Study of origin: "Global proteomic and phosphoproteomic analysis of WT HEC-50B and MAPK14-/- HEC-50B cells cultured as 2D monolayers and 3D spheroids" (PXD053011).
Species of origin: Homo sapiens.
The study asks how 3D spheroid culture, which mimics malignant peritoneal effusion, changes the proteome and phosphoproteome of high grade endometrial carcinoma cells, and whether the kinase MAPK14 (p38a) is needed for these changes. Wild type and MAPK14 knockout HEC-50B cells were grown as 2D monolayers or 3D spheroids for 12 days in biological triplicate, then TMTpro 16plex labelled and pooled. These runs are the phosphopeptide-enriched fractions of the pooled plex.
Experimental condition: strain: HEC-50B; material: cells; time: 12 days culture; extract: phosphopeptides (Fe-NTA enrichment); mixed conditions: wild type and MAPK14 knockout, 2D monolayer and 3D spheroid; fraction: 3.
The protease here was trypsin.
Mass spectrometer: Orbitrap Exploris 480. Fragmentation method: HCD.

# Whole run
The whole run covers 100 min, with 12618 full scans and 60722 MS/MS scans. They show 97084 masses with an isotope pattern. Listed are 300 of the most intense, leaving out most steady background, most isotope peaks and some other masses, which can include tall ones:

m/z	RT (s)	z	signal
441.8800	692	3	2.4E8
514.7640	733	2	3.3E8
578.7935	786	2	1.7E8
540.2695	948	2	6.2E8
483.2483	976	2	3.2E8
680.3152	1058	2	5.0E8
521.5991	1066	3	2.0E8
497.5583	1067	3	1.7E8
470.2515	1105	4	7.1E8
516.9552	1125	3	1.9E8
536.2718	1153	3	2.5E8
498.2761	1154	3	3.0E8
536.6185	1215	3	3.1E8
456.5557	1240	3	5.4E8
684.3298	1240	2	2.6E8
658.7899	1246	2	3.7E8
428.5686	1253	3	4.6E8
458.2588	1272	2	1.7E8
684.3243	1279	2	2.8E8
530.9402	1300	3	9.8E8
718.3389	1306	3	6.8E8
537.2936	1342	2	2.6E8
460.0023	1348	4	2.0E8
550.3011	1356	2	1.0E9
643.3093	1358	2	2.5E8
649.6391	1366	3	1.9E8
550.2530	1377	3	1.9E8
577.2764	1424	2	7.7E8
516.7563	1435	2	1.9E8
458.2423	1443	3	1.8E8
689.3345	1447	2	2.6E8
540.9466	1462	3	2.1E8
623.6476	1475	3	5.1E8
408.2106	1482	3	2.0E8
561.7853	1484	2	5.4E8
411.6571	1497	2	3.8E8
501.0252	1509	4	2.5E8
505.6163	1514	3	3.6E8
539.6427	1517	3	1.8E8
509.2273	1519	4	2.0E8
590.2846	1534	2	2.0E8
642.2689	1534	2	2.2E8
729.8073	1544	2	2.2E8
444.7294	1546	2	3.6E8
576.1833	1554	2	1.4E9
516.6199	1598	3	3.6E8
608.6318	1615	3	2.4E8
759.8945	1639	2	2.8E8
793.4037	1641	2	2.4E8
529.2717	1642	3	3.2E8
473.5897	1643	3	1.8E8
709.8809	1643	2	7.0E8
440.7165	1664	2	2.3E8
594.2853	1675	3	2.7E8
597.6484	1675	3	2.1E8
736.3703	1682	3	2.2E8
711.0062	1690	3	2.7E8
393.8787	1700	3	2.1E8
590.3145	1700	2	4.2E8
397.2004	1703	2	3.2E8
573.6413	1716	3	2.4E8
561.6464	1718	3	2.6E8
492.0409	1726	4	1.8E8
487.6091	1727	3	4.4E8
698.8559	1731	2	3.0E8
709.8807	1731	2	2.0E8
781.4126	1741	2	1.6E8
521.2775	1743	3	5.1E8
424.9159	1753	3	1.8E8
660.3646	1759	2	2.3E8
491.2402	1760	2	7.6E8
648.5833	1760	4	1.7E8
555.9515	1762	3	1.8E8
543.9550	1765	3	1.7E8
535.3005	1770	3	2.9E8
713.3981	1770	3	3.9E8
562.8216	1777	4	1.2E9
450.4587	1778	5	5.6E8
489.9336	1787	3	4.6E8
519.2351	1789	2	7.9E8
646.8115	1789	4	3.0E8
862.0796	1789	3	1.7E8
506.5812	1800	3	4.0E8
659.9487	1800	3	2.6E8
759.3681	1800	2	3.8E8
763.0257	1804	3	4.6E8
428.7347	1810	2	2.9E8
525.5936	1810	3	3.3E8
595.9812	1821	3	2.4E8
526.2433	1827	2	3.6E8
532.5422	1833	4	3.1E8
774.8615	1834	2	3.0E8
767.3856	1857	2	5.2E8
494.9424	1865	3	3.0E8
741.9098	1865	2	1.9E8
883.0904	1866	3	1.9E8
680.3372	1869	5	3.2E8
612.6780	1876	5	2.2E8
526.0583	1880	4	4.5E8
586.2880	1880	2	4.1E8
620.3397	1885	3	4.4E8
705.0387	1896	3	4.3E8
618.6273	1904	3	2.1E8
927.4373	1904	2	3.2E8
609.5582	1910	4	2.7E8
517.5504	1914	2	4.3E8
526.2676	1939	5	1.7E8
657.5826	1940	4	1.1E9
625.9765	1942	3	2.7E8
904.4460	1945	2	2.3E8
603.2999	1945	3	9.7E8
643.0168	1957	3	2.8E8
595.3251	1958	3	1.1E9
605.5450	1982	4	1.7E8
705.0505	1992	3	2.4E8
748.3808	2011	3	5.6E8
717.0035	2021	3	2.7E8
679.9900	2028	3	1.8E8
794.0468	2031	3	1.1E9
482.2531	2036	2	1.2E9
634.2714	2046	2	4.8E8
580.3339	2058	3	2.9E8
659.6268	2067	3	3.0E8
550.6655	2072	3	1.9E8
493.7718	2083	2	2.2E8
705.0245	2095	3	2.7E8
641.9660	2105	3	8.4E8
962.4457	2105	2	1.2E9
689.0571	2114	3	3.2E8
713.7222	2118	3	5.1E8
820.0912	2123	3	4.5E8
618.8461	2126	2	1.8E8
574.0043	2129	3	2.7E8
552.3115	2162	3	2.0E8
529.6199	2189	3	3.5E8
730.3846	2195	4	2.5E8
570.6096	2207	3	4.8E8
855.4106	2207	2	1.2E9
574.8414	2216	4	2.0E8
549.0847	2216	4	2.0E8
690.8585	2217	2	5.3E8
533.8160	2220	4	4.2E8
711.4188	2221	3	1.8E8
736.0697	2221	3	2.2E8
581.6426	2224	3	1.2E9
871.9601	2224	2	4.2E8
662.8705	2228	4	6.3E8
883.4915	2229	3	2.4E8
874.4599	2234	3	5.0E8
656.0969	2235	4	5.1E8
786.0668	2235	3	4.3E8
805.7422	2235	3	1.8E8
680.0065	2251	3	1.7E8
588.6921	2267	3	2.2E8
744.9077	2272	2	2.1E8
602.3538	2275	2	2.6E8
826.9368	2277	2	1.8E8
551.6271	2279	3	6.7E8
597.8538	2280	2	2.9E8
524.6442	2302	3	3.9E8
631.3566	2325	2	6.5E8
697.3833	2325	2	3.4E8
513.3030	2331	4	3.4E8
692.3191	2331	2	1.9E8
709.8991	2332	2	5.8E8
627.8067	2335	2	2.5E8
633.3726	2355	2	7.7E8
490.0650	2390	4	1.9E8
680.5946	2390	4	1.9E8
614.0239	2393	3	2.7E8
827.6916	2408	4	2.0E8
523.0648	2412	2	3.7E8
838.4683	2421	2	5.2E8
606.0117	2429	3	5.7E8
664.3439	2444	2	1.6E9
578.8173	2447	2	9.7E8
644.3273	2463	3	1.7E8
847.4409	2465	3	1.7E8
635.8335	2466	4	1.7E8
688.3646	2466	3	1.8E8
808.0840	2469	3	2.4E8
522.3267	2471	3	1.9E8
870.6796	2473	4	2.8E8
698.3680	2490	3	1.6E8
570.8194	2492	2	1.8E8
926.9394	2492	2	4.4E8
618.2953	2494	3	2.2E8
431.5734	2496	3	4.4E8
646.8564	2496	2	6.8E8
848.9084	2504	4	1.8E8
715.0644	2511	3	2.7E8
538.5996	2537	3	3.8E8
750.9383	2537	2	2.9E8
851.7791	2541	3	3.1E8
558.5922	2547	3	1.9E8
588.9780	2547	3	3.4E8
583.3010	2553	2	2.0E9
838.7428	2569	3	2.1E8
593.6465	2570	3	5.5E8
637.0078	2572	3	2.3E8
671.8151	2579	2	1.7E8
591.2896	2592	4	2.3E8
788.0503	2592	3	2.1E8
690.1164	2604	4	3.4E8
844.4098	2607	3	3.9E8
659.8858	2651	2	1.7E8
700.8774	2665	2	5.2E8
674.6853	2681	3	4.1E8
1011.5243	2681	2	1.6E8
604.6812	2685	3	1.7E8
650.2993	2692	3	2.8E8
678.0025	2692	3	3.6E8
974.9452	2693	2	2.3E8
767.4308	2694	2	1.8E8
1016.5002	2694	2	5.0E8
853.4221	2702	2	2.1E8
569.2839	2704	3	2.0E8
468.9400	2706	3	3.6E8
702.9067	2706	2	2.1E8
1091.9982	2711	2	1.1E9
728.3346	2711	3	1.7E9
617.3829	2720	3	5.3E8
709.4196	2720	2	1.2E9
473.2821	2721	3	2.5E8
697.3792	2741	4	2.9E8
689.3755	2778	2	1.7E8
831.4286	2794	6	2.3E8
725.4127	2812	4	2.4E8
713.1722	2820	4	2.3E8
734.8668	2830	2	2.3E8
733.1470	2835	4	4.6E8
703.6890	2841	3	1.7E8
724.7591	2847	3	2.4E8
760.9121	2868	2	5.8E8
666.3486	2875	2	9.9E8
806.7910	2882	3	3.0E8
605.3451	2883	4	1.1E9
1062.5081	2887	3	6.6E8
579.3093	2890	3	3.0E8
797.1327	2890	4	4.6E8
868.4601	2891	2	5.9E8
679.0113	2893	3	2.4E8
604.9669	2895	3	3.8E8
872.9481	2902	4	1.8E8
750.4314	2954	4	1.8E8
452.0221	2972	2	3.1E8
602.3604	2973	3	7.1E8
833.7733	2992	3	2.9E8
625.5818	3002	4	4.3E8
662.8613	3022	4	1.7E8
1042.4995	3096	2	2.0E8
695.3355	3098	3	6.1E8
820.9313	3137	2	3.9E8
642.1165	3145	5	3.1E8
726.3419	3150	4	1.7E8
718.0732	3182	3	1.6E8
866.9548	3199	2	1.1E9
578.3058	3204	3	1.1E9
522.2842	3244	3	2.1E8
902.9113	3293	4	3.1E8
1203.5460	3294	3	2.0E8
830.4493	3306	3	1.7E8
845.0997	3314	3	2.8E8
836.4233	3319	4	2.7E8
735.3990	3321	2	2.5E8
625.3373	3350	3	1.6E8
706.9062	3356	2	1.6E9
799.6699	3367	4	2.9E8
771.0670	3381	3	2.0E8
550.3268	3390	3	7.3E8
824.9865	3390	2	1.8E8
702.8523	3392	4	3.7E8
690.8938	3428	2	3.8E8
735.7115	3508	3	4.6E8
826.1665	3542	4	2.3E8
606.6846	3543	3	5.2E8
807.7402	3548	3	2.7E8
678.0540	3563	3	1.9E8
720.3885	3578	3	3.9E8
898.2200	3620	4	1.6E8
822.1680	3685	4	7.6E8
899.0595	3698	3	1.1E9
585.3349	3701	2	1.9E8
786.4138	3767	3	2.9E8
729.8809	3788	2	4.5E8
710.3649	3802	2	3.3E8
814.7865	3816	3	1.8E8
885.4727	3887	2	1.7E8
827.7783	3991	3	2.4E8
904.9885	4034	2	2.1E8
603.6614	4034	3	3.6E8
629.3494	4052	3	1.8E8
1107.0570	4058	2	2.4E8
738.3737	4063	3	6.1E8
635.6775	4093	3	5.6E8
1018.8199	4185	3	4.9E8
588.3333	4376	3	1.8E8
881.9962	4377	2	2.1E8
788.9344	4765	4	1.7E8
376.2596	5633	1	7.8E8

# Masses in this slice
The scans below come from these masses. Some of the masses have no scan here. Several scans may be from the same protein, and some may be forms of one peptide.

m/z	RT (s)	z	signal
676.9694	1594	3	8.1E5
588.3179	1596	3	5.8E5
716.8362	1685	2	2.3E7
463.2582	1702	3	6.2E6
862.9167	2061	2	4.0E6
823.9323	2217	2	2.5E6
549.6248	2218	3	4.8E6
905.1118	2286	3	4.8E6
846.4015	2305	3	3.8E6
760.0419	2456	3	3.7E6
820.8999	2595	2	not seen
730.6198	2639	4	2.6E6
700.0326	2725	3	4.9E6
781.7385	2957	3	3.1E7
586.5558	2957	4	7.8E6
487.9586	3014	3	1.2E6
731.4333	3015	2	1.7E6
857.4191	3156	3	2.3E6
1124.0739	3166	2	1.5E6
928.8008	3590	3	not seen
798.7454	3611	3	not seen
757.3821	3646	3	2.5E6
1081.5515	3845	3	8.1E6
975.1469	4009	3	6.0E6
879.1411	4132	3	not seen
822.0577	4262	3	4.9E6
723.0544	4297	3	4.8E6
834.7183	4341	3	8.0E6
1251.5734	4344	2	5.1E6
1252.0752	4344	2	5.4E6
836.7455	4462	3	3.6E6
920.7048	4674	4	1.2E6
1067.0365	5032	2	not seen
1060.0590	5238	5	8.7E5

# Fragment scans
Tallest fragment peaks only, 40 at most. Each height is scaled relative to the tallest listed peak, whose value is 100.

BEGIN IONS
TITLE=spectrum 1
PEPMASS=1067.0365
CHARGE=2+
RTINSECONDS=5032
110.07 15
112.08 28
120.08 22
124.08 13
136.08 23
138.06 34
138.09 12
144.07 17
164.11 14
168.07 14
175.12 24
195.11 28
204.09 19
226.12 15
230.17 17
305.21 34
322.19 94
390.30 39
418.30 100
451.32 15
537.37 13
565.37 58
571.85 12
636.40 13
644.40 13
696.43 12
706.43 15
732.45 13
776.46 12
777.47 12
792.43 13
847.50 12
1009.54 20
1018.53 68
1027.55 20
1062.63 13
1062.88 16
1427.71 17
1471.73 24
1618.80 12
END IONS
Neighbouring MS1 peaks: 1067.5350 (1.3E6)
Top candidate: (+304.21)-LFPNATS(+79.97)PELLEDFR
Confidence: 90%
Competing matches: (+304.21)-LFPNAT(+79.97)SPELLEDFR, 10%
Peak identities for the first candidate: 175.12: y1, 322.19: y2, 792.43: y6, 1018.53: y8, 418.30: b1, 565.37: b2, 776.46: b4, 847.50: b5, 390.30: a1, 537.37: a2, 120.08: F immonium, 305.21: cleaved tag, 777.47: b4 isotope

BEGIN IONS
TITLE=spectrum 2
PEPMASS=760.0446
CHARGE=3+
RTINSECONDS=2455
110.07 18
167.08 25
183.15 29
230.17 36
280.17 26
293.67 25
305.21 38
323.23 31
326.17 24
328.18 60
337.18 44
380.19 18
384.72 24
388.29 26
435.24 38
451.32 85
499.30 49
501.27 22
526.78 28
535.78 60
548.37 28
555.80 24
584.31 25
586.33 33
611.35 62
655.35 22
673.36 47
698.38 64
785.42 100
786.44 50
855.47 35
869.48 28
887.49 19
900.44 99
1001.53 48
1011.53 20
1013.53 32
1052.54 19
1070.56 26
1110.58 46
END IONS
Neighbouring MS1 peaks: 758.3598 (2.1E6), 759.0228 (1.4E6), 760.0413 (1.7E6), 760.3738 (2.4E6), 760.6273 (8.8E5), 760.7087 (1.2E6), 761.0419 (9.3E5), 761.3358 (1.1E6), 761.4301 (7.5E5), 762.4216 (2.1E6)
Top candidate: (+304.21)-GHSSLTNS(+79.97)PLDSSC(+57.02)K(+304.21)
Confidence: 90%
Peak identities: 451.32: y1, 611.35: y2, 698.38: y3, 785.42: y4, 900.44: y5, 1013.53: y6, 1110.58: y7, 555.80: y7++, 499.30: b2, 586.33: b3, 293.67: b3++, 673.36: b4, 337.18: b4++, 786.44: b5, 887.49: b6, 1001.53: b7, 501.27: b7++, 655.35: b4-H2O, 328.18: b4-H2O++, 384.72: b5-H2O++, 869.48: b6-H2O, 435.24: b6-H2O++, 1070.56: b8-H3PO4, 535.78: b8-H3PO4++, 584.31: b9-H3PO4++, 326.17: internal-PLD, 110.07: H immonium, 305.21: cleaved tag

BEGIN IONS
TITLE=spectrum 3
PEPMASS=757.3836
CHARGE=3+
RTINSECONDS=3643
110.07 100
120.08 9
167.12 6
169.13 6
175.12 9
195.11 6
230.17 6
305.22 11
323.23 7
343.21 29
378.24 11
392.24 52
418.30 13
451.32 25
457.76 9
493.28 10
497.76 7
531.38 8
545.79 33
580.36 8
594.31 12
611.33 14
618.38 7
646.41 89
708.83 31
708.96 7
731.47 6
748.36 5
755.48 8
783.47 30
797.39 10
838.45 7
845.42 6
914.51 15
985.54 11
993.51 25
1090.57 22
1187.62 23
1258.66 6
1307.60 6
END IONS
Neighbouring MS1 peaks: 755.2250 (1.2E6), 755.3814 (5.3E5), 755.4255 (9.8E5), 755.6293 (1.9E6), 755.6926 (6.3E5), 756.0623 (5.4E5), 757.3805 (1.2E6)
Top candidate: (+304.21)-LLDHMAPPPVADQAS(+79.97)PRA
Confidence: 99%
Peak identities: 343.21: y3, 418.30: b1, 531.38: b2, 646.41: b3, 783.47: b4, 392.24: b4++, 914.51: b5, 457.76: b5++, 985.54: b6, 493.28: b6++, 611.33: y6-H3PO4, 797.39: y8-H3PO4, 993.51: y10-H3PO4, 1090.57: y11-H3PO4, 545.79: y11-H3PO4++, 1187.62: y12-H3PO4, 594.31: y12-H3PO4++, 1258.66: y13-H3PO4, 755.48: a4, 167.12: internal-PP-CO, 195.11: internal-PP, 110.07: H immonium, 305.22: cleaved tag

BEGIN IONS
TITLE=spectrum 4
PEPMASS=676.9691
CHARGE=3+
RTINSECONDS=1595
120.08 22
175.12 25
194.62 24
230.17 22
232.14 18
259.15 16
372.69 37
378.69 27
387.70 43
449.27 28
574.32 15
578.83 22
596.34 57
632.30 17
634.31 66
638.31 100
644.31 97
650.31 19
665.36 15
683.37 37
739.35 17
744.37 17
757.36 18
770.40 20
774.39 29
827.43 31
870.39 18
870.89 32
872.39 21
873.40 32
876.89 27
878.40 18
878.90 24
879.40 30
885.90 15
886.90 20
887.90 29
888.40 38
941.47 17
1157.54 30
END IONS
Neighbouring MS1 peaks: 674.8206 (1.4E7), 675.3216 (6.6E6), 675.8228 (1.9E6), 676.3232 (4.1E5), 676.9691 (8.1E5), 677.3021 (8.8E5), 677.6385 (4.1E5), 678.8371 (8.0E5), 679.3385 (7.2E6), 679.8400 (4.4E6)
Top candidate: (+304.21)-SGFSSGNTDTS(+79.97)SERGR
Confidence: 45%
Competing matches: (+304.21)-SGFSSGNTDTSS(+79.97)ERGR, 45%; (+304.21)-SGFSSGNTDT(+79.97)SSERGR, 10%
Peak identities for the first candidate: 175.12: y1, 232.14: y2, 194.62: y3++, 259.15: y4++, 449.27: b2, 596.34: b3, 683.37: b4, 770.40: b5, 827.43: b6, 941.47: b7, 1157.54: b9, 774.39: y7-H3PO4, 387.70: y7-H3PO4++, 665.36: b4-H2O, 878.90: b15-H3PO4++, 644.31: precursor-H3PO4+++, 120.08: F immonium, 879.40: b15-H3PO4++ isotope

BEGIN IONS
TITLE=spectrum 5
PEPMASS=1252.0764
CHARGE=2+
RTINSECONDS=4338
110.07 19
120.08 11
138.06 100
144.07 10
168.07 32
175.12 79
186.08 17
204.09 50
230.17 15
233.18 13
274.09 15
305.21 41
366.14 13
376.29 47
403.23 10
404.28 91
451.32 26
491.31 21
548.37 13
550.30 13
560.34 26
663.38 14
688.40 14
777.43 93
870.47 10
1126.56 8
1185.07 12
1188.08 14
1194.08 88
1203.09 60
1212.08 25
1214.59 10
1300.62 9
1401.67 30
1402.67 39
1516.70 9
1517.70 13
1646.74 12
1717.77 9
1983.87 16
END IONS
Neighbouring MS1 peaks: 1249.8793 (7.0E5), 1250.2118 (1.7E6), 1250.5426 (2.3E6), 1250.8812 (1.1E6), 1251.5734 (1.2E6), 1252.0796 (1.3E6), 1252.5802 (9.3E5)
Top candidate: (+304.21)-VSS(+79.97)QAEDTSSSFDNLFIDR isolated at M+1
Confidence: 98%
Peak identities: 175.12: y1, 403.23: y3, 550.30: y4, 663.38: y5, 777.43: y6, 1126.56: y9, 1300.62: y11, 1401.67: y12, 1516.70: y13, 404.28: b1, 491.31: b2, 560.34: b3-H3PO4, 688.40: b4-H3PO4, 376.29: a1, 120.08: F immonium, 305.21: cleaved tag, 1402.67: y12 isotope, 1517.70: y13 isotope

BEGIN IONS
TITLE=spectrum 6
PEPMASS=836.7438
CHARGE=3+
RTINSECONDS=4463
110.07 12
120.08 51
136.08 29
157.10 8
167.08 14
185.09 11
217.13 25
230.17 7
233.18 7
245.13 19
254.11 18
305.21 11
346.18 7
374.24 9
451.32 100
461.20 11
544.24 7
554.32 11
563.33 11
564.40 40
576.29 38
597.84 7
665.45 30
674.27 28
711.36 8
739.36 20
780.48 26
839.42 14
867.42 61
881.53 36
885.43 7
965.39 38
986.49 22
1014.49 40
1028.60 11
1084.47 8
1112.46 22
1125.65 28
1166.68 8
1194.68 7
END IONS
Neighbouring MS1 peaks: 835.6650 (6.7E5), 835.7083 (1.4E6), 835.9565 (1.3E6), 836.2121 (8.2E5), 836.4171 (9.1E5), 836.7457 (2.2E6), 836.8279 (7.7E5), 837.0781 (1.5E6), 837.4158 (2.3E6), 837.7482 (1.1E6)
Top candidate: (+304.21)-S(+79.97)SDYQFPSSPFTDTLK(+304.21)
Confidence: 65%
Competing matches: (+304.21)-SS(+79.97)DYQFPSSPFTDTLK(+304.21), 30%
Peak identities for the first candidate: 451.32: y1, 564.40: y2, 665.45: y3, 780.48: y4, 881.53: y5, 1028.60: y6, 1125.65: y7, 563.33: y7++, 674.27: b3, 965.39: b5, 1112.46: b6, 554.32: y7-H2O++, 1194.68: y8-H2O, 597.84: y8-H2O++, 576.29: b3-H3PO4, 739.36: b4-H3PO4, 867.42: b5-H3PO4, 1014.49: b6-H3PO4, 1084.47: a6, 157.10: internal-PS-CO, 167.08: internal-PS-H2O, 185.09: internal-PS, 217.13: internal-FP-CO, 245.13: internal-FP, 346.18: internal-PFT, 461.20: internal-PFTD, 120.08: F immonium, 136.08: Y immonium, 305.21: cleaved tag

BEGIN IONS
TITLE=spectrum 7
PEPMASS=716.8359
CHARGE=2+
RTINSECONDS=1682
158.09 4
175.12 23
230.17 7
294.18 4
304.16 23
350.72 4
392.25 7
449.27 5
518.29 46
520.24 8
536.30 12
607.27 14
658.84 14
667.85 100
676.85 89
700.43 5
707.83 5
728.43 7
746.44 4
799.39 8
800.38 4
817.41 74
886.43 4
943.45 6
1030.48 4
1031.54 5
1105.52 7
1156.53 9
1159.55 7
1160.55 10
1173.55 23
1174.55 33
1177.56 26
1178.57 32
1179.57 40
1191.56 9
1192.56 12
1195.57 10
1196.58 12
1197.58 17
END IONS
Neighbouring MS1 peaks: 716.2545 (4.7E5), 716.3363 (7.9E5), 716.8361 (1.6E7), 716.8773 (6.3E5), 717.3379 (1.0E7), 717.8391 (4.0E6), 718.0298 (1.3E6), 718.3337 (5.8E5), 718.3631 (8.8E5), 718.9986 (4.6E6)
Top candidate: (+304.21)-SGS(+79.97)PISSEER
Confidence: 99%
Peak identities: 175.12: y1, 304.16: y2, 520.24: y4, 607.27: y5, 817.41: y7, 392.25: b1, 449.27: b2, 158.09: y1-NH3, 799.39: y7-H2O, 800.38: y7-NH3, 886.43: y8-H3PO4, 943.45: y9-H3PO4, 518.29: b3-H3PO4, 728.43: b5-H3PO4, 1031.54: b8-H3PO4, 667.85: precursor-H3PO4++, 707.83: precursor-H2O++

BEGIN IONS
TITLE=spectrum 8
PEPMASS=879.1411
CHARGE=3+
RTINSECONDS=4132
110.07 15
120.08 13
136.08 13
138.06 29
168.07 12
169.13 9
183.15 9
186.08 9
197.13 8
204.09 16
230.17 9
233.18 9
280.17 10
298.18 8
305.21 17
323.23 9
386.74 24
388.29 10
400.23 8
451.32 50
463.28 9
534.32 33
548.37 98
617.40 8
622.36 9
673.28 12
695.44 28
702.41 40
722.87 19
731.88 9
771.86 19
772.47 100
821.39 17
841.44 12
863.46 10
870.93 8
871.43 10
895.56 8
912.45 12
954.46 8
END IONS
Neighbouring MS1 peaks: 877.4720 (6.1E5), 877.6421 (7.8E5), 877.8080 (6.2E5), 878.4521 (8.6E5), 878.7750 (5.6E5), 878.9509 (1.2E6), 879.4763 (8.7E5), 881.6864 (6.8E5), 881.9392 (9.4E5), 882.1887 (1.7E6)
Top candidate: (+304.21)-ERVT(+79.97)PPEGYEVVTVFPK(+304.21)
Confidence: 90%
Peak identities: 451.32: y1, 548.37: y2, 695.44: y3, 895.56: y5, 771.86: b10++, 821.39: b11++, 870.93: b12++, 772.47: b4-H3PO4, 386.74: b4-H3PO4++, 722.87: b10-H3PO4++, 912.45: b13-H2O++, 673.28: internal-PPEGYE, 120.08: F immonium, 136.08: Y immonium, 305.21: cleaved tag, 871.43: b12++ isotope

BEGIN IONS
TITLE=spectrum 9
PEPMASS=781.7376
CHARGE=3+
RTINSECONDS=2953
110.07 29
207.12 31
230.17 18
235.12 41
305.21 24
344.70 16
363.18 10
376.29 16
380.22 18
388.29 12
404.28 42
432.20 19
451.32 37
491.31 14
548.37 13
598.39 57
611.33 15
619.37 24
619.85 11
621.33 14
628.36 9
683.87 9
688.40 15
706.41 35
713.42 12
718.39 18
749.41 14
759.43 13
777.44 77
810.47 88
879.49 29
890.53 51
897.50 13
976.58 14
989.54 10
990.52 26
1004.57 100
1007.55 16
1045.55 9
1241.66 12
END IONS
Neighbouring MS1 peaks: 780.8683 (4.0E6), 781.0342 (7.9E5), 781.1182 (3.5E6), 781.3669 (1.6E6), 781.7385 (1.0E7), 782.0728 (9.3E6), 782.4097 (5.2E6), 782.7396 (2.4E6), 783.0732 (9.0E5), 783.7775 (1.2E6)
Top candidate: (+304.21)-VSQSALNPHQS(+79.97)PDFK(+304.21)
Confidence: 99%
Peak identities: 451.32: y1, 598.39: y2, 713.42: y3, 810.47: y4, 404.28: b1, 491.31: b2, 619.37: b3, 706.41: b4, 777.44: b5, 890.53: b6, 1004.57: b7, 619.85: b9++, 683.87: b10++, 879.49: y5-H3PO4, 1007.55: y6-H3PO4, 1241.66: y8-H3PO4, 621.33: y8-H3PO4++, 688.40: b4-H2O, 759.43: b5-H2O, 611.33: b9-NH3++, 718.39: b11-H3PO4++, 376.29: a1, 976.58: a7, 207.12: internal-PH-CO, 235.12: internal-PH, 363.18: internal-PHQ, 110.07: H immonium, 305.21: cleaved tag

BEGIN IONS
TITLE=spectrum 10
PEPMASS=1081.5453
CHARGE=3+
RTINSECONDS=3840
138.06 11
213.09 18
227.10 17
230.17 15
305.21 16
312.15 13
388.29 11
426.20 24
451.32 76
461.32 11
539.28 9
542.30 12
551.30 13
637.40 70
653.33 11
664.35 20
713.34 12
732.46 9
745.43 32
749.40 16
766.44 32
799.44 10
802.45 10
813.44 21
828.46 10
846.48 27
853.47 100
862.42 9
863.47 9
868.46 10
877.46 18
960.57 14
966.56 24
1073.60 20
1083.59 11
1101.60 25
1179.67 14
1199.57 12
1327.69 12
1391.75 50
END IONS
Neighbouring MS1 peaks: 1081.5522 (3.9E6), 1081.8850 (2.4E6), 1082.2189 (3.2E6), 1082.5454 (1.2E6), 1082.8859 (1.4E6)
Top candidate: (+304.21)-RQSST(+79.97)PSAPELGQQPDVNISEWK(+304.21)
Confidence: 45%
Competing matches: (+304.21)-RQSS(+79.97)TPSAPELGQQPDVNISEWK(+304.21), 25%; (+304.21)-RQS(+79.97)STPSAPELGQQPDVNISEWK(+304.21), 15%; (+304.21)-RQSSTPS(+79.97)APELGQQPDVNISEWK(+304.21), 10%
Peak identities for the first candidate: 451.32: y1, 637.40: y2, 766.44: y3, 853.47: y4, 966.56: y5, 1179.67: y7, 1391.75: y9, 461.32: b1, 1199.57: b8, 713.34: b10++, 862.42: b13++, 745.43: b4-H2O, 846.48: b5-H3PO4, 1101.60: b8-H3PO4, 551.30: b8-H3PO4++, 1327.69: b10-H3PO4, 664.35: b10-H3PO4++, 813.44: b13-H3PO4++, 877.46: b14-H3PO4++, 213.09: internal-PD, 227.10: internal-PE, 312.15: internal-PDV, 426.20: internal-PDVN, 539.28: internal-PDVNI, 653.33: internal-PELGQQ, 305.21: cleaved tag

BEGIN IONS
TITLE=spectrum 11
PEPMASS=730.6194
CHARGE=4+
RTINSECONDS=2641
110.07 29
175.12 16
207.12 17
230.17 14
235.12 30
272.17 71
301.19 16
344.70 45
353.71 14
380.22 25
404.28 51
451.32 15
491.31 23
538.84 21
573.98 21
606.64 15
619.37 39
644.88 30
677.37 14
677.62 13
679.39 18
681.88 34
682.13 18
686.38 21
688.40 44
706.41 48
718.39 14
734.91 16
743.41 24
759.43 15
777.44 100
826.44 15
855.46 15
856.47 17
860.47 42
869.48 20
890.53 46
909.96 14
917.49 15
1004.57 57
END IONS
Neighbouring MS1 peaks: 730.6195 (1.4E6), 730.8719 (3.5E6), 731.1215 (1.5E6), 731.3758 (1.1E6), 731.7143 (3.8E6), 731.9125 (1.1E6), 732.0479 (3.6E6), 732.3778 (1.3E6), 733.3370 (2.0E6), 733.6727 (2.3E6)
Compared with scan 9, this peptide measures about 576.26 Da heavier. Shared peaks include scan 9's b1, b2, b3, b4, b5, b6 and b7.
Top candidate: (+304.21)-VSQSALNPHQS(+79.97)PDFK(+304.21)RS(+79.97)PR
Confidence: 99%
Peak identities: 175.12: y1, 272.17: y2, 404.28: b1, 491.31: b2, 619.37: b3, 706.41: b4, 777.44: b5, 890.53: b6, 1004.57: b7, 538.84: y6-H3PO4++, 644.88: y8-H3PO4++, 688.40: b4-H2O, 759.43: b5-H2O, 718.39: b11-H3PO4++, 207.12: internal-PH-CO, 235.12: internal-PH, 110.07: H immonium

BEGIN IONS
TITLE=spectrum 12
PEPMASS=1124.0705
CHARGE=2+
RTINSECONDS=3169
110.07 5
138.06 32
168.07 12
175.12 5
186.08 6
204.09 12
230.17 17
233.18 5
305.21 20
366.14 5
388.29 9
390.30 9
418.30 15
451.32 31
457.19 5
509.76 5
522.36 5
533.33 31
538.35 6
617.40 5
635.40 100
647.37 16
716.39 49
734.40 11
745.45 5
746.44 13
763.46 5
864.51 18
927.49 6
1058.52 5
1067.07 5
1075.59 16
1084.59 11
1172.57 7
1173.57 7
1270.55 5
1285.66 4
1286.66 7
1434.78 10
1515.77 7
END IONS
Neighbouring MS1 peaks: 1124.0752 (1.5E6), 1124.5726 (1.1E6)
Top candidate: (+304.21)-LDNS(+79.97)PNMNITQPSK(+304.21)
Confidence: 99%
Peak identities: 451.32: y1, 538.35: y2, 635.40: y3, 763.46: y4, 864.51: y5, 418.30: b1, 533.33: b2, 647.37: b3, 1270.55: b8, 617.40: y3-H2O, 745.45: y4-H2O, 746.44: y4-NH3, 716.39: b4-H3PO4, 927.49: b6-H3PO4, 1058.52: b7-H3PO4, 1172.57: b8-H3PO4, 1285.66: b9-H3PO4, 390.30: a1, 457.19: internal-PNMN, 305.21: cleaved tag, 1173.57: b8-H3PO4 isotope, 1286.66: b9-H3PO4 isotope

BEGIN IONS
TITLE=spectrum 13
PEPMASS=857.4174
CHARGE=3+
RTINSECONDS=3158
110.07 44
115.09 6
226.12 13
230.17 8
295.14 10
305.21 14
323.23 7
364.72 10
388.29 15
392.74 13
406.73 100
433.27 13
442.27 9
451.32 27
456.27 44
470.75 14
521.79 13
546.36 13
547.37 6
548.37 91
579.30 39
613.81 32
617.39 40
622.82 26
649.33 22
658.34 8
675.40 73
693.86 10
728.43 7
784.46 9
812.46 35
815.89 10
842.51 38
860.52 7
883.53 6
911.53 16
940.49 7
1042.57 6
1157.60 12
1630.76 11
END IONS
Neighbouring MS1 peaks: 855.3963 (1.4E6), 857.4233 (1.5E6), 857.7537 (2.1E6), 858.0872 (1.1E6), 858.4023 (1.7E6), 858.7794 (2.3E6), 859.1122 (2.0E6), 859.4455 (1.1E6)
Top candidate: (+304.21)-QLEHVMDSAAEDPQS(+79.97)PK(+304.21)
Confidence: 99%
Peak identities: 451.32: y1, 548.37: y2, 940.49: y5, 470.75: y5++, 433.27: b1, 546.36: b2, 675.40: b3, 812.46: b4, 406.73: b4++, 911.53: b5, 456.27: b5++, 1042.57: b6, 521.79: b6++, 1157.60: b7, 579.30: b7++, 622.82: b8++, 658.34: b9++, 693.86: b10++, 1630.76: b12, 815.89: b12++, 617.39: y3-H3PO4, 842.51: y5-H3PO4, 613.81: b8-H2O++, 649.33: b9-H2O++, 784.46: a4, 883.53: a5, 226.12: internal-PQ, 110.07: H immonium, 305.21: cleaved tag

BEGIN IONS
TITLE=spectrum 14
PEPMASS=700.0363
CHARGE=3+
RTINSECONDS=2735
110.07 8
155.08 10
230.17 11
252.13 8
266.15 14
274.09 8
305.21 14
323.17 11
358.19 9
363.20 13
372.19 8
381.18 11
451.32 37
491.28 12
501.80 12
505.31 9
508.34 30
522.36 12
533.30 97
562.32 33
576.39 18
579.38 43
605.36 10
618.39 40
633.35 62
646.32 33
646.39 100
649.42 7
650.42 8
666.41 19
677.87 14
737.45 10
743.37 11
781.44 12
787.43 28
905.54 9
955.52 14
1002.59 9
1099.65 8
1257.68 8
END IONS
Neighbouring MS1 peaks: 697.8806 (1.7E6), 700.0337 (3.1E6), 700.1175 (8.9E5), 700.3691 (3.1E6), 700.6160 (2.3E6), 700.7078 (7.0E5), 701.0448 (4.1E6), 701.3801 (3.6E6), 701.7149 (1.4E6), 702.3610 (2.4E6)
Top candidate: (+304.21)-GGNLPPVS(+79.97)PNDSGAK(+304.21)
Confidence: 99%
Peak identities: 451.32: y1, 522.36: y2, 579.38: y3, 666.41: y4, 781.44: y5, 533.30: b3, 646.39: b4, 1257.68: y10-H3PO4, 677.87: y11-H3PO4++, 505.31: a3, 618.39: a4, 305.21: cleaved tag

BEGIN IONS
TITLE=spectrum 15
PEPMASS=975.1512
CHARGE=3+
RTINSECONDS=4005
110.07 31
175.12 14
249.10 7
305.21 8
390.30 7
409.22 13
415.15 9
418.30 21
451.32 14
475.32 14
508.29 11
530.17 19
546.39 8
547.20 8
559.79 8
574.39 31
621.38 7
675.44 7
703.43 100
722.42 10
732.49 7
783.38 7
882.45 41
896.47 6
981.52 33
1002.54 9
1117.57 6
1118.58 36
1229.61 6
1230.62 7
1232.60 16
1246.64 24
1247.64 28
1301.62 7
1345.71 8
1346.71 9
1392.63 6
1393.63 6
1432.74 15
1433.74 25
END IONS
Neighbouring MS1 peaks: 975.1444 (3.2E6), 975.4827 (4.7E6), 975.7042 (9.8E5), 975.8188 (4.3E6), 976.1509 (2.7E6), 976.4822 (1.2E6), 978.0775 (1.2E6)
Top candidate: (+304.21)-LGVEPSDDDC(+57.02)VSVQHVC(+57.02)TIVSFR
Confidence: 99%
Peak identities: 175.12: y1, 409.22: y3, 508.29: y4, 621.38: y5, 722.42: y6, 882.45: y7, 981.52: y8, 1118.58: y9, 559.79: y9++, 1246.64: y10, 1345.71: y11, 1432.74: y12, 418.30: b1, 475.32: b2, 574.39: b3, 703.43: b4, 1002.54: b7, 1117.57: b8, 1232.60: b9, 1392.63: b10, 1301.62: b21++, 1229.61: y10-NH3, 390.30: a1, 546.39: a3, 675.44: a4, 415.15: internal-PSDD, 530.17: internal-PSDDD, 110.07: H immonium, 305.21: cleaved tag, 1230.62: y10-NH3 isotope, 1247.64: y10 isotope, 1346.71: y11 isotope, 1393.63: b10 isotope, 1433.74: y12 isotope

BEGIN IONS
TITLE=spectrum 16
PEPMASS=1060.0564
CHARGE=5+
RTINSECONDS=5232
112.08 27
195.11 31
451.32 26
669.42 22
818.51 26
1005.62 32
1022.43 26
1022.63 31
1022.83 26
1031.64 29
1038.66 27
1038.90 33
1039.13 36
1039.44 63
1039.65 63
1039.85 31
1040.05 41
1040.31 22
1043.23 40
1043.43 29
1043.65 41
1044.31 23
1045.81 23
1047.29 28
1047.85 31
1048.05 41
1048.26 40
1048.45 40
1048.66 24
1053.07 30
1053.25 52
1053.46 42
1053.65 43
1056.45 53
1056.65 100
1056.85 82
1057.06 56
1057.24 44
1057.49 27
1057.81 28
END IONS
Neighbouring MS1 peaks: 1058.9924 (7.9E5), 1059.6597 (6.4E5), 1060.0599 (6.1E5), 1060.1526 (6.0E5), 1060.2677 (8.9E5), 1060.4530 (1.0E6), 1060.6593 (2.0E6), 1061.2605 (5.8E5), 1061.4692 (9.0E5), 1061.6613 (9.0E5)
Top candidate: unidentified

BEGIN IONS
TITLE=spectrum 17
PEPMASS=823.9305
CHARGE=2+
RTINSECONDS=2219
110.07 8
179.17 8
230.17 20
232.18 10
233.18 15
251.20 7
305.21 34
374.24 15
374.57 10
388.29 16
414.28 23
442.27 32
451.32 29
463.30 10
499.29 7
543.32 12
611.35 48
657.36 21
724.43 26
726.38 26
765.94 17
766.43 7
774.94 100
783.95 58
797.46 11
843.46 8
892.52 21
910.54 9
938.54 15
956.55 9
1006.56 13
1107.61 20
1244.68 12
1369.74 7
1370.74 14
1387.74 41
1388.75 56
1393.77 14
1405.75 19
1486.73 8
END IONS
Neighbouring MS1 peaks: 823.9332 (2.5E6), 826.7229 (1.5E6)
Top candidate: (+304.21)-HTNS(+79.97)VIC(+57.02)K(+304.21)
Confidence: 99%
Peak identities: 451.32: y1, 611.35: y2, 724.43: y3, 442.27: b1, 543.32: b2, 657.36: b3, 892.52: y5-H3PO4, 1006.56: y6-H3PO4, 1107.61: y7-H3PO4, 726.38: b4-H3PO4, 938.54: b6-H3PO4, 414.28: a1, 774.94: precursor-H3PO4++, 110.07: H immonium, 305.21: cleaved tag

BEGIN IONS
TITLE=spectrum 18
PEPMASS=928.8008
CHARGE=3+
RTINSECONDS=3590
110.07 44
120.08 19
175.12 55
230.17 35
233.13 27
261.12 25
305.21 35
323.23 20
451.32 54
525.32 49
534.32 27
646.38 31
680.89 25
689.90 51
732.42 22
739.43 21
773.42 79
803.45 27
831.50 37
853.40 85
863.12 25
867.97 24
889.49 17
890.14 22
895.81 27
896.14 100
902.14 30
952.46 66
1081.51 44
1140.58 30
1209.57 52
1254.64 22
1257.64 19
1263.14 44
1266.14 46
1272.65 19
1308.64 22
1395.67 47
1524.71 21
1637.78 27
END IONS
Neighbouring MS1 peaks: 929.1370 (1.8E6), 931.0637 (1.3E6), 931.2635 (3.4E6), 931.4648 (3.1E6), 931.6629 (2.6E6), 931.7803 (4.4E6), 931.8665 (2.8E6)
Top candidate: (+304.21)-K(+304.21)S(+79.97)QDLESVQEVGGSYWQR
Confidence: 99%
Peak identities: 175.12: y1, 853.40: y7, 952.46: y8, 1081.51: y9, 1209.57: y10, 1308.64: y11, 1395.67: y12, 1524.71: y13, 1637.78: y14, 525.32: b4-H3PO4++, 646.38: b6-H3PO4++, 689.90: b7-H3PO4++, 739.43: b8-H3PO4++, 803.45: b9-H3PO4++, 867.97: b10-H3PO4++, 896.14: precursor-H3PO4+++, 305.21: cleaved tag

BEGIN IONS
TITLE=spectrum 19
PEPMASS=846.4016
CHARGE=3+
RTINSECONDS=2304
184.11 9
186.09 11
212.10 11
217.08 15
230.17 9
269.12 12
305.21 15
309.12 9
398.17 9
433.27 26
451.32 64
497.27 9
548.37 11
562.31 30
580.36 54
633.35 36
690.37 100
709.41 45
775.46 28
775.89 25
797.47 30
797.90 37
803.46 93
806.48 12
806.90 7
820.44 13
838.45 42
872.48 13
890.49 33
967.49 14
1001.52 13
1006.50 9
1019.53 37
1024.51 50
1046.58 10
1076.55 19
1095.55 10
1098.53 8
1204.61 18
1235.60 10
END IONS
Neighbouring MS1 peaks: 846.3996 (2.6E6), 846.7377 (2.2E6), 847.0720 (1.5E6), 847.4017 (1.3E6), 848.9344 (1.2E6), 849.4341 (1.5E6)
Top candidate: (+304.21)-QEAGISEGQGT(+79.97)AGEEEEK(+304.21)
Confidence: 99%
Peak identities: 451.32: y1, 580.36: y2, 709.41: y3, 838.45: y4, 967.49: y5, 1024.51: y6, 1095.55: y7, 433.27: b1, 562.31: b2, 633.35: b3, 690.37: b4, 803.46: b5, 890.49: b6, 1019.53: b7, 1076.55: b8, 1204.61: b9, 820.44: y4-H2O, 1006.50: y6-H2O, 1235.60: y9-H3PO4, 872.48: b6-H2O, 1001.52: b7-H2O, 775.46: a5, 186.09: internal-GQ, 217.08: internal-SE, 305.21: cleaved tag

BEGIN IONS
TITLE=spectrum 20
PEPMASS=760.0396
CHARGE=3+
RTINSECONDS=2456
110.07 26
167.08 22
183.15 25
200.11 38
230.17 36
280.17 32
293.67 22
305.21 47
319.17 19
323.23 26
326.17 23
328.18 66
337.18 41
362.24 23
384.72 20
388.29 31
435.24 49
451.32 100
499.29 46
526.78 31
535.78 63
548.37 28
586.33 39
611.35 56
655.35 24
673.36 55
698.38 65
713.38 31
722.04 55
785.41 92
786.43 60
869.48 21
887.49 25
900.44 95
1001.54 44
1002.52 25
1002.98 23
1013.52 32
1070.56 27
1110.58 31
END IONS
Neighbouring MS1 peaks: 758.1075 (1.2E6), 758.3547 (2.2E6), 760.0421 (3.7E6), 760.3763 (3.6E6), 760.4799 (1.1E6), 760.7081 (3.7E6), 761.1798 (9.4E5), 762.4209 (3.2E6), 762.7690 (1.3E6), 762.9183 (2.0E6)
The same precursor as scan 2 and at about the same time. Shared peaks include scan 2's b7, y1, y2, y3, y4, y5, y6 and y7.
Top candidate: (+304.21)-GHSSLTNS(+79.97)PLDSSC(+57.02)K(+304.21)
Confidence: 98%
Peak identities: 451.32: y1, 611.35: y2, 698.38: y3, 785.41: y4, 900.44: y5, 1013.52: y6, 1110.58: y7, 362.24: b1, 499.29: b2, 586.33: b3, 293.67: b3++, 673.36: b4, 337.18: b4++, 887.49: b6, 1001.54: b7, 655.35: b4-H2O, 328.18: b4-H2O++, 384.72: b5-H2O++, 869.48: b6-H2O, 435.24: b6-H2O++, 1070.56: b8-H3PO4, 535.78: b8-H3PO4++, 326.17: internal-PLD, 110.07: H immonium, 305.21: cleaved tag

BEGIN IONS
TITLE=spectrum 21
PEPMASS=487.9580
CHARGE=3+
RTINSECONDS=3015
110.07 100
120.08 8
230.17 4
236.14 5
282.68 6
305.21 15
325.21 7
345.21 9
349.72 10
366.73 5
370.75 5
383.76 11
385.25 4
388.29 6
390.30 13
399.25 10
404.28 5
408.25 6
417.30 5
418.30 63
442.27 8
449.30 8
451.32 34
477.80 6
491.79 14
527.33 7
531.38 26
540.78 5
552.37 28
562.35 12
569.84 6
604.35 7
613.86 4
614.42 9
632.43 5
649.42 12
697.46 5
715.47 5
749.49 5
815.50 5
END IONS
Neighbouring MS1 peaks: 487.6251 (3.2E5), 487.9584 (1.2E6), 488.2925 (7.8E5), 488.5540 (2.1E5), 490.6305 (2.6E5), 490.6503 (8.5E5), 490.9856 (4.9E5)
Top candidate: (+304.21)-IITT(+79.97)PTK(+304.21)
Confidence: 98%
Peak identities: 451.32: y1, 552.37: y2, 649.42: y3, 325.21: y3++, 418.30: b1, 531.38: b2, 632.43: b3, 366.73: y4-H3PO4++, 614.42: b3-H2O, 715.47: b4-H3PO4, 390.30: a1, 305.21: cleaved tag

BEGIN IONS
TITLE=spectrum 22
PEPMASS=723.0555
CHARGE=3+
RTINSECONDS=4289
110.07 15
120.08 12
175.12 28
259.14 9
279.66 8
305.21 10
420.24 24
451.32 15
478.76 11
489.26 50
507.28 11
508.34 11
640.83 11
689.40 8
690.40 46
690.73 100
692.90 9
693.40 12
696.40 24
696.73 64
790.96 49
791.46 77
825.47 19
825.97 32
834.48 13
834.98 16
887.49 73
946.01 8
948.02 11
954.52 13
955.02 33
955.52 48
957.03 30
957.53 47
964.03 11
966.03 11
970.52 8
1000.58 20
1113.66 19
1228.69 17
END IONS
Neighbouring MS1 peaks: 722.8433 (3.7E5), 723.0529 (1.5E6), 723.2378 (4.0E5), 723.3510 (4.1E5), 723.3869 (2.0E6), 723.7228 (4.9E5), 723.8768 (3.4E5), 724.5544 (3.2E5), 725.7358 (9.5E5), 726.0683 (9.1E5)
Top candidate: (+304.21)-DS(+79.97)PVRDLLPTVNSLTR
Confidence: 99%
Peak identities: 175.12: y1, 689.40: y6, 887.49: y8, 1000.58: y9, 1113.66: y10, 1228.69: y11, 692.90: y12++, 790.96: y14++, 420.24: b1, 640.83: b8++, 259.14: y2-NH3, 825.47: y15-H3PO4++, 489.26: b2-H3PO4, 478.76: b6-H3PO4++, 690.40: precursor-H3PO4+++, 305.21: cleaved tag, 690.73: precursor-H3PO4+++ isotope, 693.40: y12++ isotope, 791.46: y14++ isotope, 825.97: y15-H3PO4++ isotope

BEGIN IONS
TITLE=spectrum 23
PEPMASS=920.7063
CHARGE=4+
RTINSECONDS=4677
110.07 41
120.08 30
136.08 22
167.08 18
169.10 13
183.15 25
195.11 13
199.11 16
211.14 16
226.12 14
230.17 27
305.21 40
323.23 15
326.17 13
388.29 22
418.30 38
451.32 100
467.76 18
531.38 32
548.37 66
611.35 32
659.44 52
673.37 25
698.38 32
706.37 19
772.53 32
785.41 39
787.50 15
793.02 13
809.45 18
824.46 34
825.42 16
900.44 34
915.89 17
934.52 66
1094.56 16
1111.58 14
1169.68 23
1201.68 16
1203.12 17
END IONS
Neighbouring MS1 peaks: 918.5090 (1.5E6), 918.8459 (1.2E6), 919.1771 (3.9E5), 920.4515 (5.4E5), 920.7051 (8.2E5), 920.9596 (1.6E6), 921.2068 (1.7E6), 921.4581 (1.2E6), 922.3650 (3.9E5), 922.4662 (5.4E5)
Top candidate: (+304.21)-LLQLLTC(+57.02)SSDDRGHSSLTNS(+79.97)PLDSSC(+57.02)K(+304.21)
Confidence: 40%
Competing matches: (+304.21)-LLQLLT(+79.97)C(+57.02)SSDDRGHSSLTNSPLDSSC(+57.02)K(+304.21), 15%; (+304.21)-LLQLLTC(+57.02)SSDDRGHS(+79.97)SLTNSPLDSSC(+57.02)K(+304.21), 10%; (+304.21)-LLQLLTC(+57.02)S(+79.97)SDDRGHSSLTNSPLDSSC(+57.02)K(+304.21), 5%
Peak identities for the first candidate: 451.32: y1, 611.35: y2, 698.38: y3, 785.41: y4, 900.44: y5, 418.30: b1, 531.38: b2, 659.44: b3, 772.53: b4, 183.15: internal-PL-CO, 211.14: internal-PL, 326.17: internal-PLD, 110.07: H immonium, 305.21: cleaved tag

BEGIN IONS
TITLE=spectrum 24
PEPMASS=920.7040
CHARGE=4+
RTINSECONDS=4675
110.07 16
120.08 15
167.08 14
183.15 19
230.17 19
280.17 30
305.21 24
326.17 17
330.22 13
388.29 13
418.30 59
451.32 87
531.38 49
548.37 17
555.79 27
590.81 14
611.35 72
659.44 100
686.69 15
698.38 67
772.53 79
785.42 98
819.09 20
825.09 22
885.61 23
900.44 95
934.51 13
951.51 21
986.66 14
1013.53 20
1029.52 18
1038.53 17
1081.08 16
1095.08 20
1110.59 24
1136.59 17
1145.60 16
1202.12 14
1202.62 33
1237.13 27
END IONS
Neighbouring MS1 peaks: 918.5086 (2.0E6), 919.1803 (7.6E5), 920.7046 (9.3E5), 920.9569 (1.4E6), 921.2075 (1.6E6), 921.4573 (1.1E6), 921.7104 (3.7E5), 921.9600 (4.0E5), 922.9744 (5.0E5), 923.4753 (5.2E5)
Compared with scan 2, this peptide measures about 1401.67 Da heavier. The peaks in common include that scan's y1, y2, y3, y4, y5, y6, y7 and y7++. Moved by the same mass, divided by the ion's charge: that scan's b7++ to 1202.12 (b19++ here).
Top candidate: (+304.21)-LLQLLTC(+57.02)SSDDRGHSSLTNS(+79.97)PLDSSC(+57.02)K(+304.21)
Confidence: 70%
Competing matches: (+304.21)-LLQLLTC(+57.02)SSDDRGHS(+79.97)SLTNSPLDSSC(+57.02)K(+304.21), 5%; (+304.21)-LLQLLTC(+57.02)S(+79.97)SDDRGHSSLTNSPLDSSC(+57.02)K(+304.21), 5%; (+304.21)-LLQLLTC(+57.02)SS(+79.97)DDRGHSSLTNSPLDSSC(+57.02)K(+304.21), 5%
Peak identities for the first candidate: 451.32: y1, 611.35: y2, 698.38: y3, 785.42: y4, 900.44: y5, 1013.53: y6, 1110.59: y7, 555.79: y7++, 418.30: b1, 531.38: b2, 659.44: b3, 772.53: b4, 885.61: b5, 986.66: b6, 1202.12: b19++, 1029.52: b16-NH3++, 1136.59: b18-NH3++, 326.17: internal-PLD, 110.07: H immonium, 305.21: cleaved tag, 1202.62: b19++ isotope

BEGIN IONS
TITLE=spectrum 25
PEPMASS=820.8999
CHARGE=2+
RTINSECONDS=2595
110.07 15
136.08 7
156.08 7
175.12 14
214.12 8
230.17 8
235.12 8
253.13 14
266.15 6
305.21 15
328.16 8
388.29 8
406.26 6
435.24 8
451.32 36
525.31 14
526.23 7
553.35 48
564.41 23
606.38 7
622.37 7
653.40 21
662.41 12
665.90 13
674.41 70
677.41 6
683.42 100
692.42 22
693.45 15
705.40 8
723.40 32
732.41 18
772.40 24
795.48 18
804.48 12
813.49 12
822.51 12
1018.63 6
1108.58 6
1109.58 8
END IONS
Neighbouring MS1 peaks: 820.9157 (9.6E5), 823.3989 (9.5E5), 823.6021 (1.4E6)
Top candidate: (+304.21)-TLSASTQDLS(+79.97)PH
Confidence: 90%
Peak identities: 156.08: y1, 253.13: y2, 406.26: b1, 606.38: b3, 677.41: b4, 1108.58: b8, 235.12: y2-H2O, 435.24: y4-H3PO4, 110.07: H immonium, 305.21: cleaved tag, 1109.58: b8 isotope

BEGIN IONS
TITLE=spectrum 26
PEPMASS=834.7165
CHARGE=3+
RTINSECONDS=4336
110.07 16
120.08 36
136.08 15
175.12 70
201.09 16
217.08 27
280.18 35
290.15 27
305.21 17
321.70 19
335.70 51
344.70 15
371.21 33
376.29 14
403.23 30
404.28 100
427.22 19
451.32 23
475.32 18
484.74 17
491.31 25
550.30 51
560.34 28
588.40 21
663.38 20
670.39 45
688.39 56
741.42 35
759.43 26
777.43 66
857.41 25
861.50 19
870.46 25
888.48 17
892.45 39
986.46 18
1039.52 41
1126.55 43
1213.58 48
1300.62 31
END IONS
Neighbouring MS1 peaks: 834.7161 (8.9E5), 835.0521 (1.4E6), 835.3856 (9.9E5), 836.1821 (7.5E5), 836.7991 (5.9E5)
Top candidate: (+304.21)-VSS(+79.97)QAEDTSSSFDNLFIDR
Confidence: 98%
Peak identities: 175.12: y1, 290.15: y2, 403.23: y3, 550.30: y4, 663.38: y5, 777.43: y6, 892.45: y7, 1039.52: y8, 1126.55: y9, 1213.58: y10, 1300.62: y11, 404.28: b1, 491.31: b2, 857.41: b5, 986.46: b6, 560.34: b3-H3PO4, 688.39: b4-H3PO4, 759.43: b5-H3PO4, 888.48: b6-H3PO4, 376.29: a1, 201.09: internal-AE, 217.08: internal-DT, 120.08: F immonium, 305.21: cleaved tag

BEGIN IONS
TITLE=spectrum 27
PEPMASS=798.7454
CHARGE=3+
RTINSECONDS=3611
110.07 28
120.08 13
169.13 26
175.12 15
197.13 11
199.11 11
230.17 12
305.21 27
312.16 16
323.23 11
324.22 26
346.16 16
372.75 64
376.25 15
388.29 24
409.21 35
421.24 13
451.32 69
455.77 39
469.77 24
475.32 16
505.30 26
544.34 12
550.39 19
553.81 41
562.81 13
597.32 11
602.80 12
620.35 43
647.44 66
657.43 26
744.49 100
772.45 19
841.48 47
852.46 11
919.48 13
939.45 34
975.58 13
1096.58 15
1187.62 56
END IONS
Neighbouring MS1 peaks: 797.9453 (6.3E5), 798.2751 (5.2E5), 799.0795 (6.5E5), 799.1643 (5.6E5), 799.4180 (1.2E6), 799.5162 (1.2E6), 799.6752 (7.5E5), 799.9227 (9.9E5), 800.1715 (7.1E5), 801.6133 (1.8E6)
Top candidate: (+304.21)-AVS(+79.97)LDS(+79.97)PVSVGSSPPVK(+304.21)
Confidence: 98%
Peak identities: 451.32: y1, 550.39: y2, 647.44: y3, 324.22: y3++, 744.49: y4, 372.75: y4++, 975.58: y7, 376.25: b1, 475.32: b2, 544.34: b3-H3PO4, 657.43: b4-H3PO4, 772.45: b5-H3PO4, 939.45: b6-H3PO4, 169.13: internal-PV-CO, 197.13: internal-PV, 305.21: cleaved tag

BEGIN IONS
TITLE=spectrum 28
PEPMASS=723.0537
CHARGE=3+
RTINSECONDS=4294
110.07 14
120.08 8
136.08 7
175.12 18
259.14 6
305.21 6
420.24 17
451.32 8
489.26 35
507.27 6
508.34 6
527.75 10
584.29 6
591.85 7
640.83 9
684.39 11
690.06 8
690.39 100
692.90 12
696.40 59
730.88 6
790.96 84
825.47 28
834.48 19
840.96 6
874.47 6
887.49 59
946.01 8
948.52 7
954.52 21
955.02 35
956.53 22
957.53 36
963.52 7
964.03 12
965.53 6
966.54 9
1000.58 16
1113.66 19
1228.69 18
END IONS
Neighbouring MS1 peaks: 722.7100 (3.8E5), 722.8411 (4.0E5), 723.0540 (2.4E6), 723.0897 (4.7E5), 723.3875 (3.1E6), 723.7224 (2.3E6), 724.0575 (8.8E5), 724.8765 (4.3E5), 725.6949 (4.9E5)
The same precursor as scan 22 and at about the same time. The peaks in common include scan 22's b8++, y1, y8, y9, y10, y11, y12++ and y14++.
Top candidate: (+304.21)-DS(+79.97)PVRDLLPTVNSLTR
Confidence: 99%
Peak identities: 175.12: y1, 887.49: y8, 1000.58: y9, 1113.66: y10, 1228.69: y11, 692.90: y12++, 790.96: y14++, 874.47: y15++, 420.24: b1, 527.75: b6++, 584.29: b7++, 640.83: b8++, 259.14: y2-NH3, 684.39: y12-NH3++, 825.47: y15-H3PO4++, 489.26: b2-H3PO4, 591.85: b8-H3PO4++, 730.88: b10-H2O++, 840.96: b13-H3PO4++, 690.39: precursor-H3PO4+++, 305.21: cleaved tag

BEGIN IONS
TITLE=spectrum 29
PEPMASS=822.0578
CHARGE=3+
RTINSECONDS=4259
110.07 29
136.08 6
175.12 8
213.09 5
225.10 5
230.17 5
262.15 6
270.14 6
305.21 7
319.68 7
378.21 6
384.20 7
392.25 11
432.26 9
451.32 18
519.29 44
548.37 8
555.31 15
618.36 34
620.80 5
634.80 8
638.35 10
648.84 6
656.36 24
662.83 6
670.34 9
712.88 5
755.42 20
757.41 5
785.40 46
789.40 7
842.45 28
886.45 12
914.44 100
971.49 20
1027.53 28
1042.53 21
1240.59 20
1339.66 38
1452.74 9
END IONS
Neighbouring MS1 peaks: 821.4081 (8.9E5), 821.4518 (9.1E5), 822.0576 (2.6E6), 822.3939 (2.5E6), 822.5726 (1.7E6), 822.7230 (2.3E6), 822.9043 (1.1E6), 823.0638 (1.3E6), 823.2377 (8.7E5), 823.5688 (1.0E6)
Top candidate: (+304.21)-SYTEEIVS(+79.97)EAESHVSGISR
Confidence: 99%
Peak identities: 175.12: y1, 262.15: y2, 432.26: y4, 519.29: y5, 618.36: y6, 755.42: y7, 378.21: y7++, 842.45: y8, 971.49: y9, 1042.53: y10, 392.25: b1, 555.31: b2, 656.36: b3, 785.40: b4, 914.44: b5, 1027.53: b6, 1240.59: y12-H3PO4, 620.80: y12-H3PO4++, 1339.66: y13-H3PO4, 670.34: y13-H3PO4++, 1452.74: y14-H3PO4, 638.35: b3-H2O, 757.41: a4, 886.45: a5, 789.40: precursor-H3PO4+++, 225.10: internal-SH, 110.07: H immonium, 136.08: Y immonium, 305.21: cleaved tag

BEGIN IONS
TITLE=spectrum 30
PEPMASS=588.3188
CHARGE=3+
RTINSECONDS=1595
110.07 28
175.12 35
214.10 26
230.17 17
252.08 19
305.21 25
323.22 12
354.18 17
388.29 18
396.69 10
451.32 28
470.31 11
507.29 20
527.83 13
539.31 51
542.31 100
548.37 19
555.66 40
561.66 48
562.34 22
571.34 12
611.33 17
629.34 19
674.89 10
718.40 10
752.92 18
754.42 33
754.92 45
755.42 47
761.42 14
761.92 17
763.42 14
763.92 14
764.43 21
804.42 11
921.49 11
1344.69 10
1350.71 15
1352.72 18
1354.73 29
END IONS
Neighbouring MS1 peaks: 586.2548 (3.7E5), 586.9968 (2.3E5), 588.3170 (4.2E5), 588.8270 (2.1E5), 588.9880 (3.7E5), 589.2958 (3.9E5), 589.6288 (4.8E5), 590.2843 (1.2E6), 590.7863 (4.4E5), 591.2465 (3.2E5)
Top candidate: (+304.21)-TTK(+304.21)DS(+79.97)PQAAR
Confidence: 55%
Peak identities: 175.12: y1, 542.31: y5, 470.31: b3++, 527.83: b4++, 611.33: b5++, 562.34: b5-H3PO4++, 674.89: b7-H3PO4++, 555.66: precursor-H3PO4+++, 305.21: cleaved tag

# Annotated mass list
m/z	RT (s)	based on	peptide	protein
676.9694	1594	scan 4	(+304.21)-SGFSSGNTDTS(+79.97)SERGR (site uncertain)	MAP3K20
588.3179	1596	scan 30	(+304.21)-TTK(+304.21)DS(+79.97)PQAAR (uncertain)	AKNA, if the peptide is right
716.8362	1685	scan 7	(+304.21)-SGS(+79.97)PISSEER	POLR2M
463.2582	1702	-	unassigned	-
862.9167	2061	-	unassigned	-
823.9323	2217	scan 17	(+304.21)-HTNS(+79.97)VIC(+57.02)K(+304.21)	SPRY4
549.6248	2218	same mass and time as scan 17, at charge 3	(+304.21)-HTNS(+79.97)VIC(+57.02)K(+304.21)	SPRY4
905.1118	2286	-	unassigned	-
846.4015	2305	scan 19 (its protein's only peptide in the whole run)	(+304.21)-QEAGISEGQGT(+79.97)AGEEEEK(+304.21)	DENR (rests on one peptide)
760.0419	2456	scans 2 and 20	(+304.21)-GHSSLTNS(+79.97)PLDSSC(+57.02)K(+304.21)	NCOA3
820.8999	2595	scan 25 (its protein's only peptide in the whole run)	(+304.21)-TLSASTQDLS(+79.97)PH	KLC3 (rests on one peptide)
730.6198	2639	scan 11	(+304.21)-VSQSALNPHQS(+79.97)PDFK(+304.21)RS(+79.97)PR	MAP3K20
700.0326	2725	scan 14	(+304.21)-GGNLPPVS(+79.97)PNDSGAK(+304.21)	TASOR
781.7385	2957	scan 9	(+304.21)-VSQSALNPHQS(+79.97)PDFK(+304.21)	MAP3K20
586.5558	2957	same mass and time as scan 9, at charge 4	(+304.21)-VSQSALNPHQS(+79.97)PDFK(+304.21)	MAP3K20
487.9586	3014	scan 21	(+304.21)-IITT(+79.97)PTK(+304.21)	KIF15
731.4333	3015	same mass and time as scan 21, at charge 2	(+304.21)-IITT(+79.97)PTK(+304.21)	KIF15
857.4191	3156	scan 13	(+304.21)-QLEHVMDSAAEDPQS(+79.97)PK(+304.21)	KIF15
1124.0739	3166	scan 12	(+304.21)-LDNS(+79.97)PNMNITQPSK(+304.21)	NCOA3
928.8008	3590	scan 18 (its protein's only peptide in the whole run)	(+304.21)-K(+304.21)S(+79.97)QDLESVQEVGGSYWQR	HEATR1 (rests on one peptide)
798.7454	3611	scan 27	(+304.21)-AVS(+79.97)LDS(+79.97)PVSVGSSPPVK(+304.21)	NCOA3
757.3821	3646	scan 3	(+304.21)-LLDHMAPPPVADQAS(+79.97)PRA	SPRY4
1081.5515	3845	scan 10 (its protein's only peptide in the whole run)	(+304.21)-RQSST(+79.97)PSAPELGQQPDVNISEWK(+304.21) (site uncertain)	PHKB (or a close relative) (rests on one peptide)
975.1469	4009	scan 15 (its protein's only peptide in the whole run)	(+304.21)-LGVEPSDDDC(+57.02)VSVQHVC(+57.02)TIVSFR	HK1 (rests on one peptide)
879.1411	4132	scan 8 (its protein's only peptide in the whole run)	(+304.21)-ERVT(+79.97)PPEGYEVVTVFPK(+304.21)	PDLIM1 (rests on one peptide)
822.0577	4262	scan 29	(+304.21)-SYTEEIVS(+79.97)EAESHVSGISR	DNTTIP2
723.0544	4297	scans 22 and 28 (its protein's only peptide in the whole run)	(+304.21)-DS(+79.97)PVRDLLPTVNSLTR	PSRC1 (or a close relative) (rests on one peptide)
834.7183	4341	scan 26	(+304.21)-VSS(+79.97)QAEDTSSSFDNLFIDR	POLR2M
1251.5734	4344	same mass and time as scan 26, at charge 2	(+304.21)-VSS(+79.97)QAEDTSSSFDNLFIDR	POLR2M
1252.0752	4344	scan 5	(+304.21)-VSS(+79.97)QAEDTSSSFDNLFIDR isolated at M+1	POLR2M
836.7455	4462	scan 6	(+304.21)-S(+79.97)SDYQFPSSPFTDTLK(+304.21) (site uncertain)	TASOR
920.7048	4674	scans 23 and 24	(+304.21)-LLQLLTC(+57.02)SSDDRGHSSLTNS(+79.97)PLDSSC(+57.02)K(+304.21) (site uncertain)	NCOA3
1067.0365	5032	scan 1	(+304.21)-LFPNATS(+79.97)PELLEDFR (site uncertain)	AKNA
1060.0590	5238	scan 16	unassigned	-

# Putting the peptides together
- Scans 2, 12, 20, 24 and 27: 4 peptides of Nuclear receptor coactivator 3 (NCOA3, Q9Y6Q9). These scans cover residues 548-561, 621-647 and 855-871 of its 1424 residues. Scan 23 may belong here too.
- Scans 3 and 17: 2 peptides of Protein sprouty homolog 4 (SPRY4, Q9C004). These scans cover residues 111-128 and 277-284 of its 299 residues.
- Scans 4, 9 and 11: 3 peptides of Mitogen-activated protein kinase kinase kinase 20 (MAP3K20, Q9NYL2). These scans cover residues 657-672 and 717-735 of its 800 residues.
- Scans 5, 7 and 26: 2 peptides of DNA-directed RNA polymerase II subunit GRINL1A (POLR2M, P0CAP2). These scans cover residues 177-195 and 268-277 of its 368 residues.
- Scans 6 and 14: 2 peptides of Protein TASOR (TASOR, Q9UK61). These scans cover residues 971-986 and 1096-1110 of its 1670 residues.
- Scans 13 and 21: 2 peptides of Kinesin-like protein KIF15 (KIF15, Q9NS87). These scans cover residues 658-664 and 1127-1143 of its 1388 residues.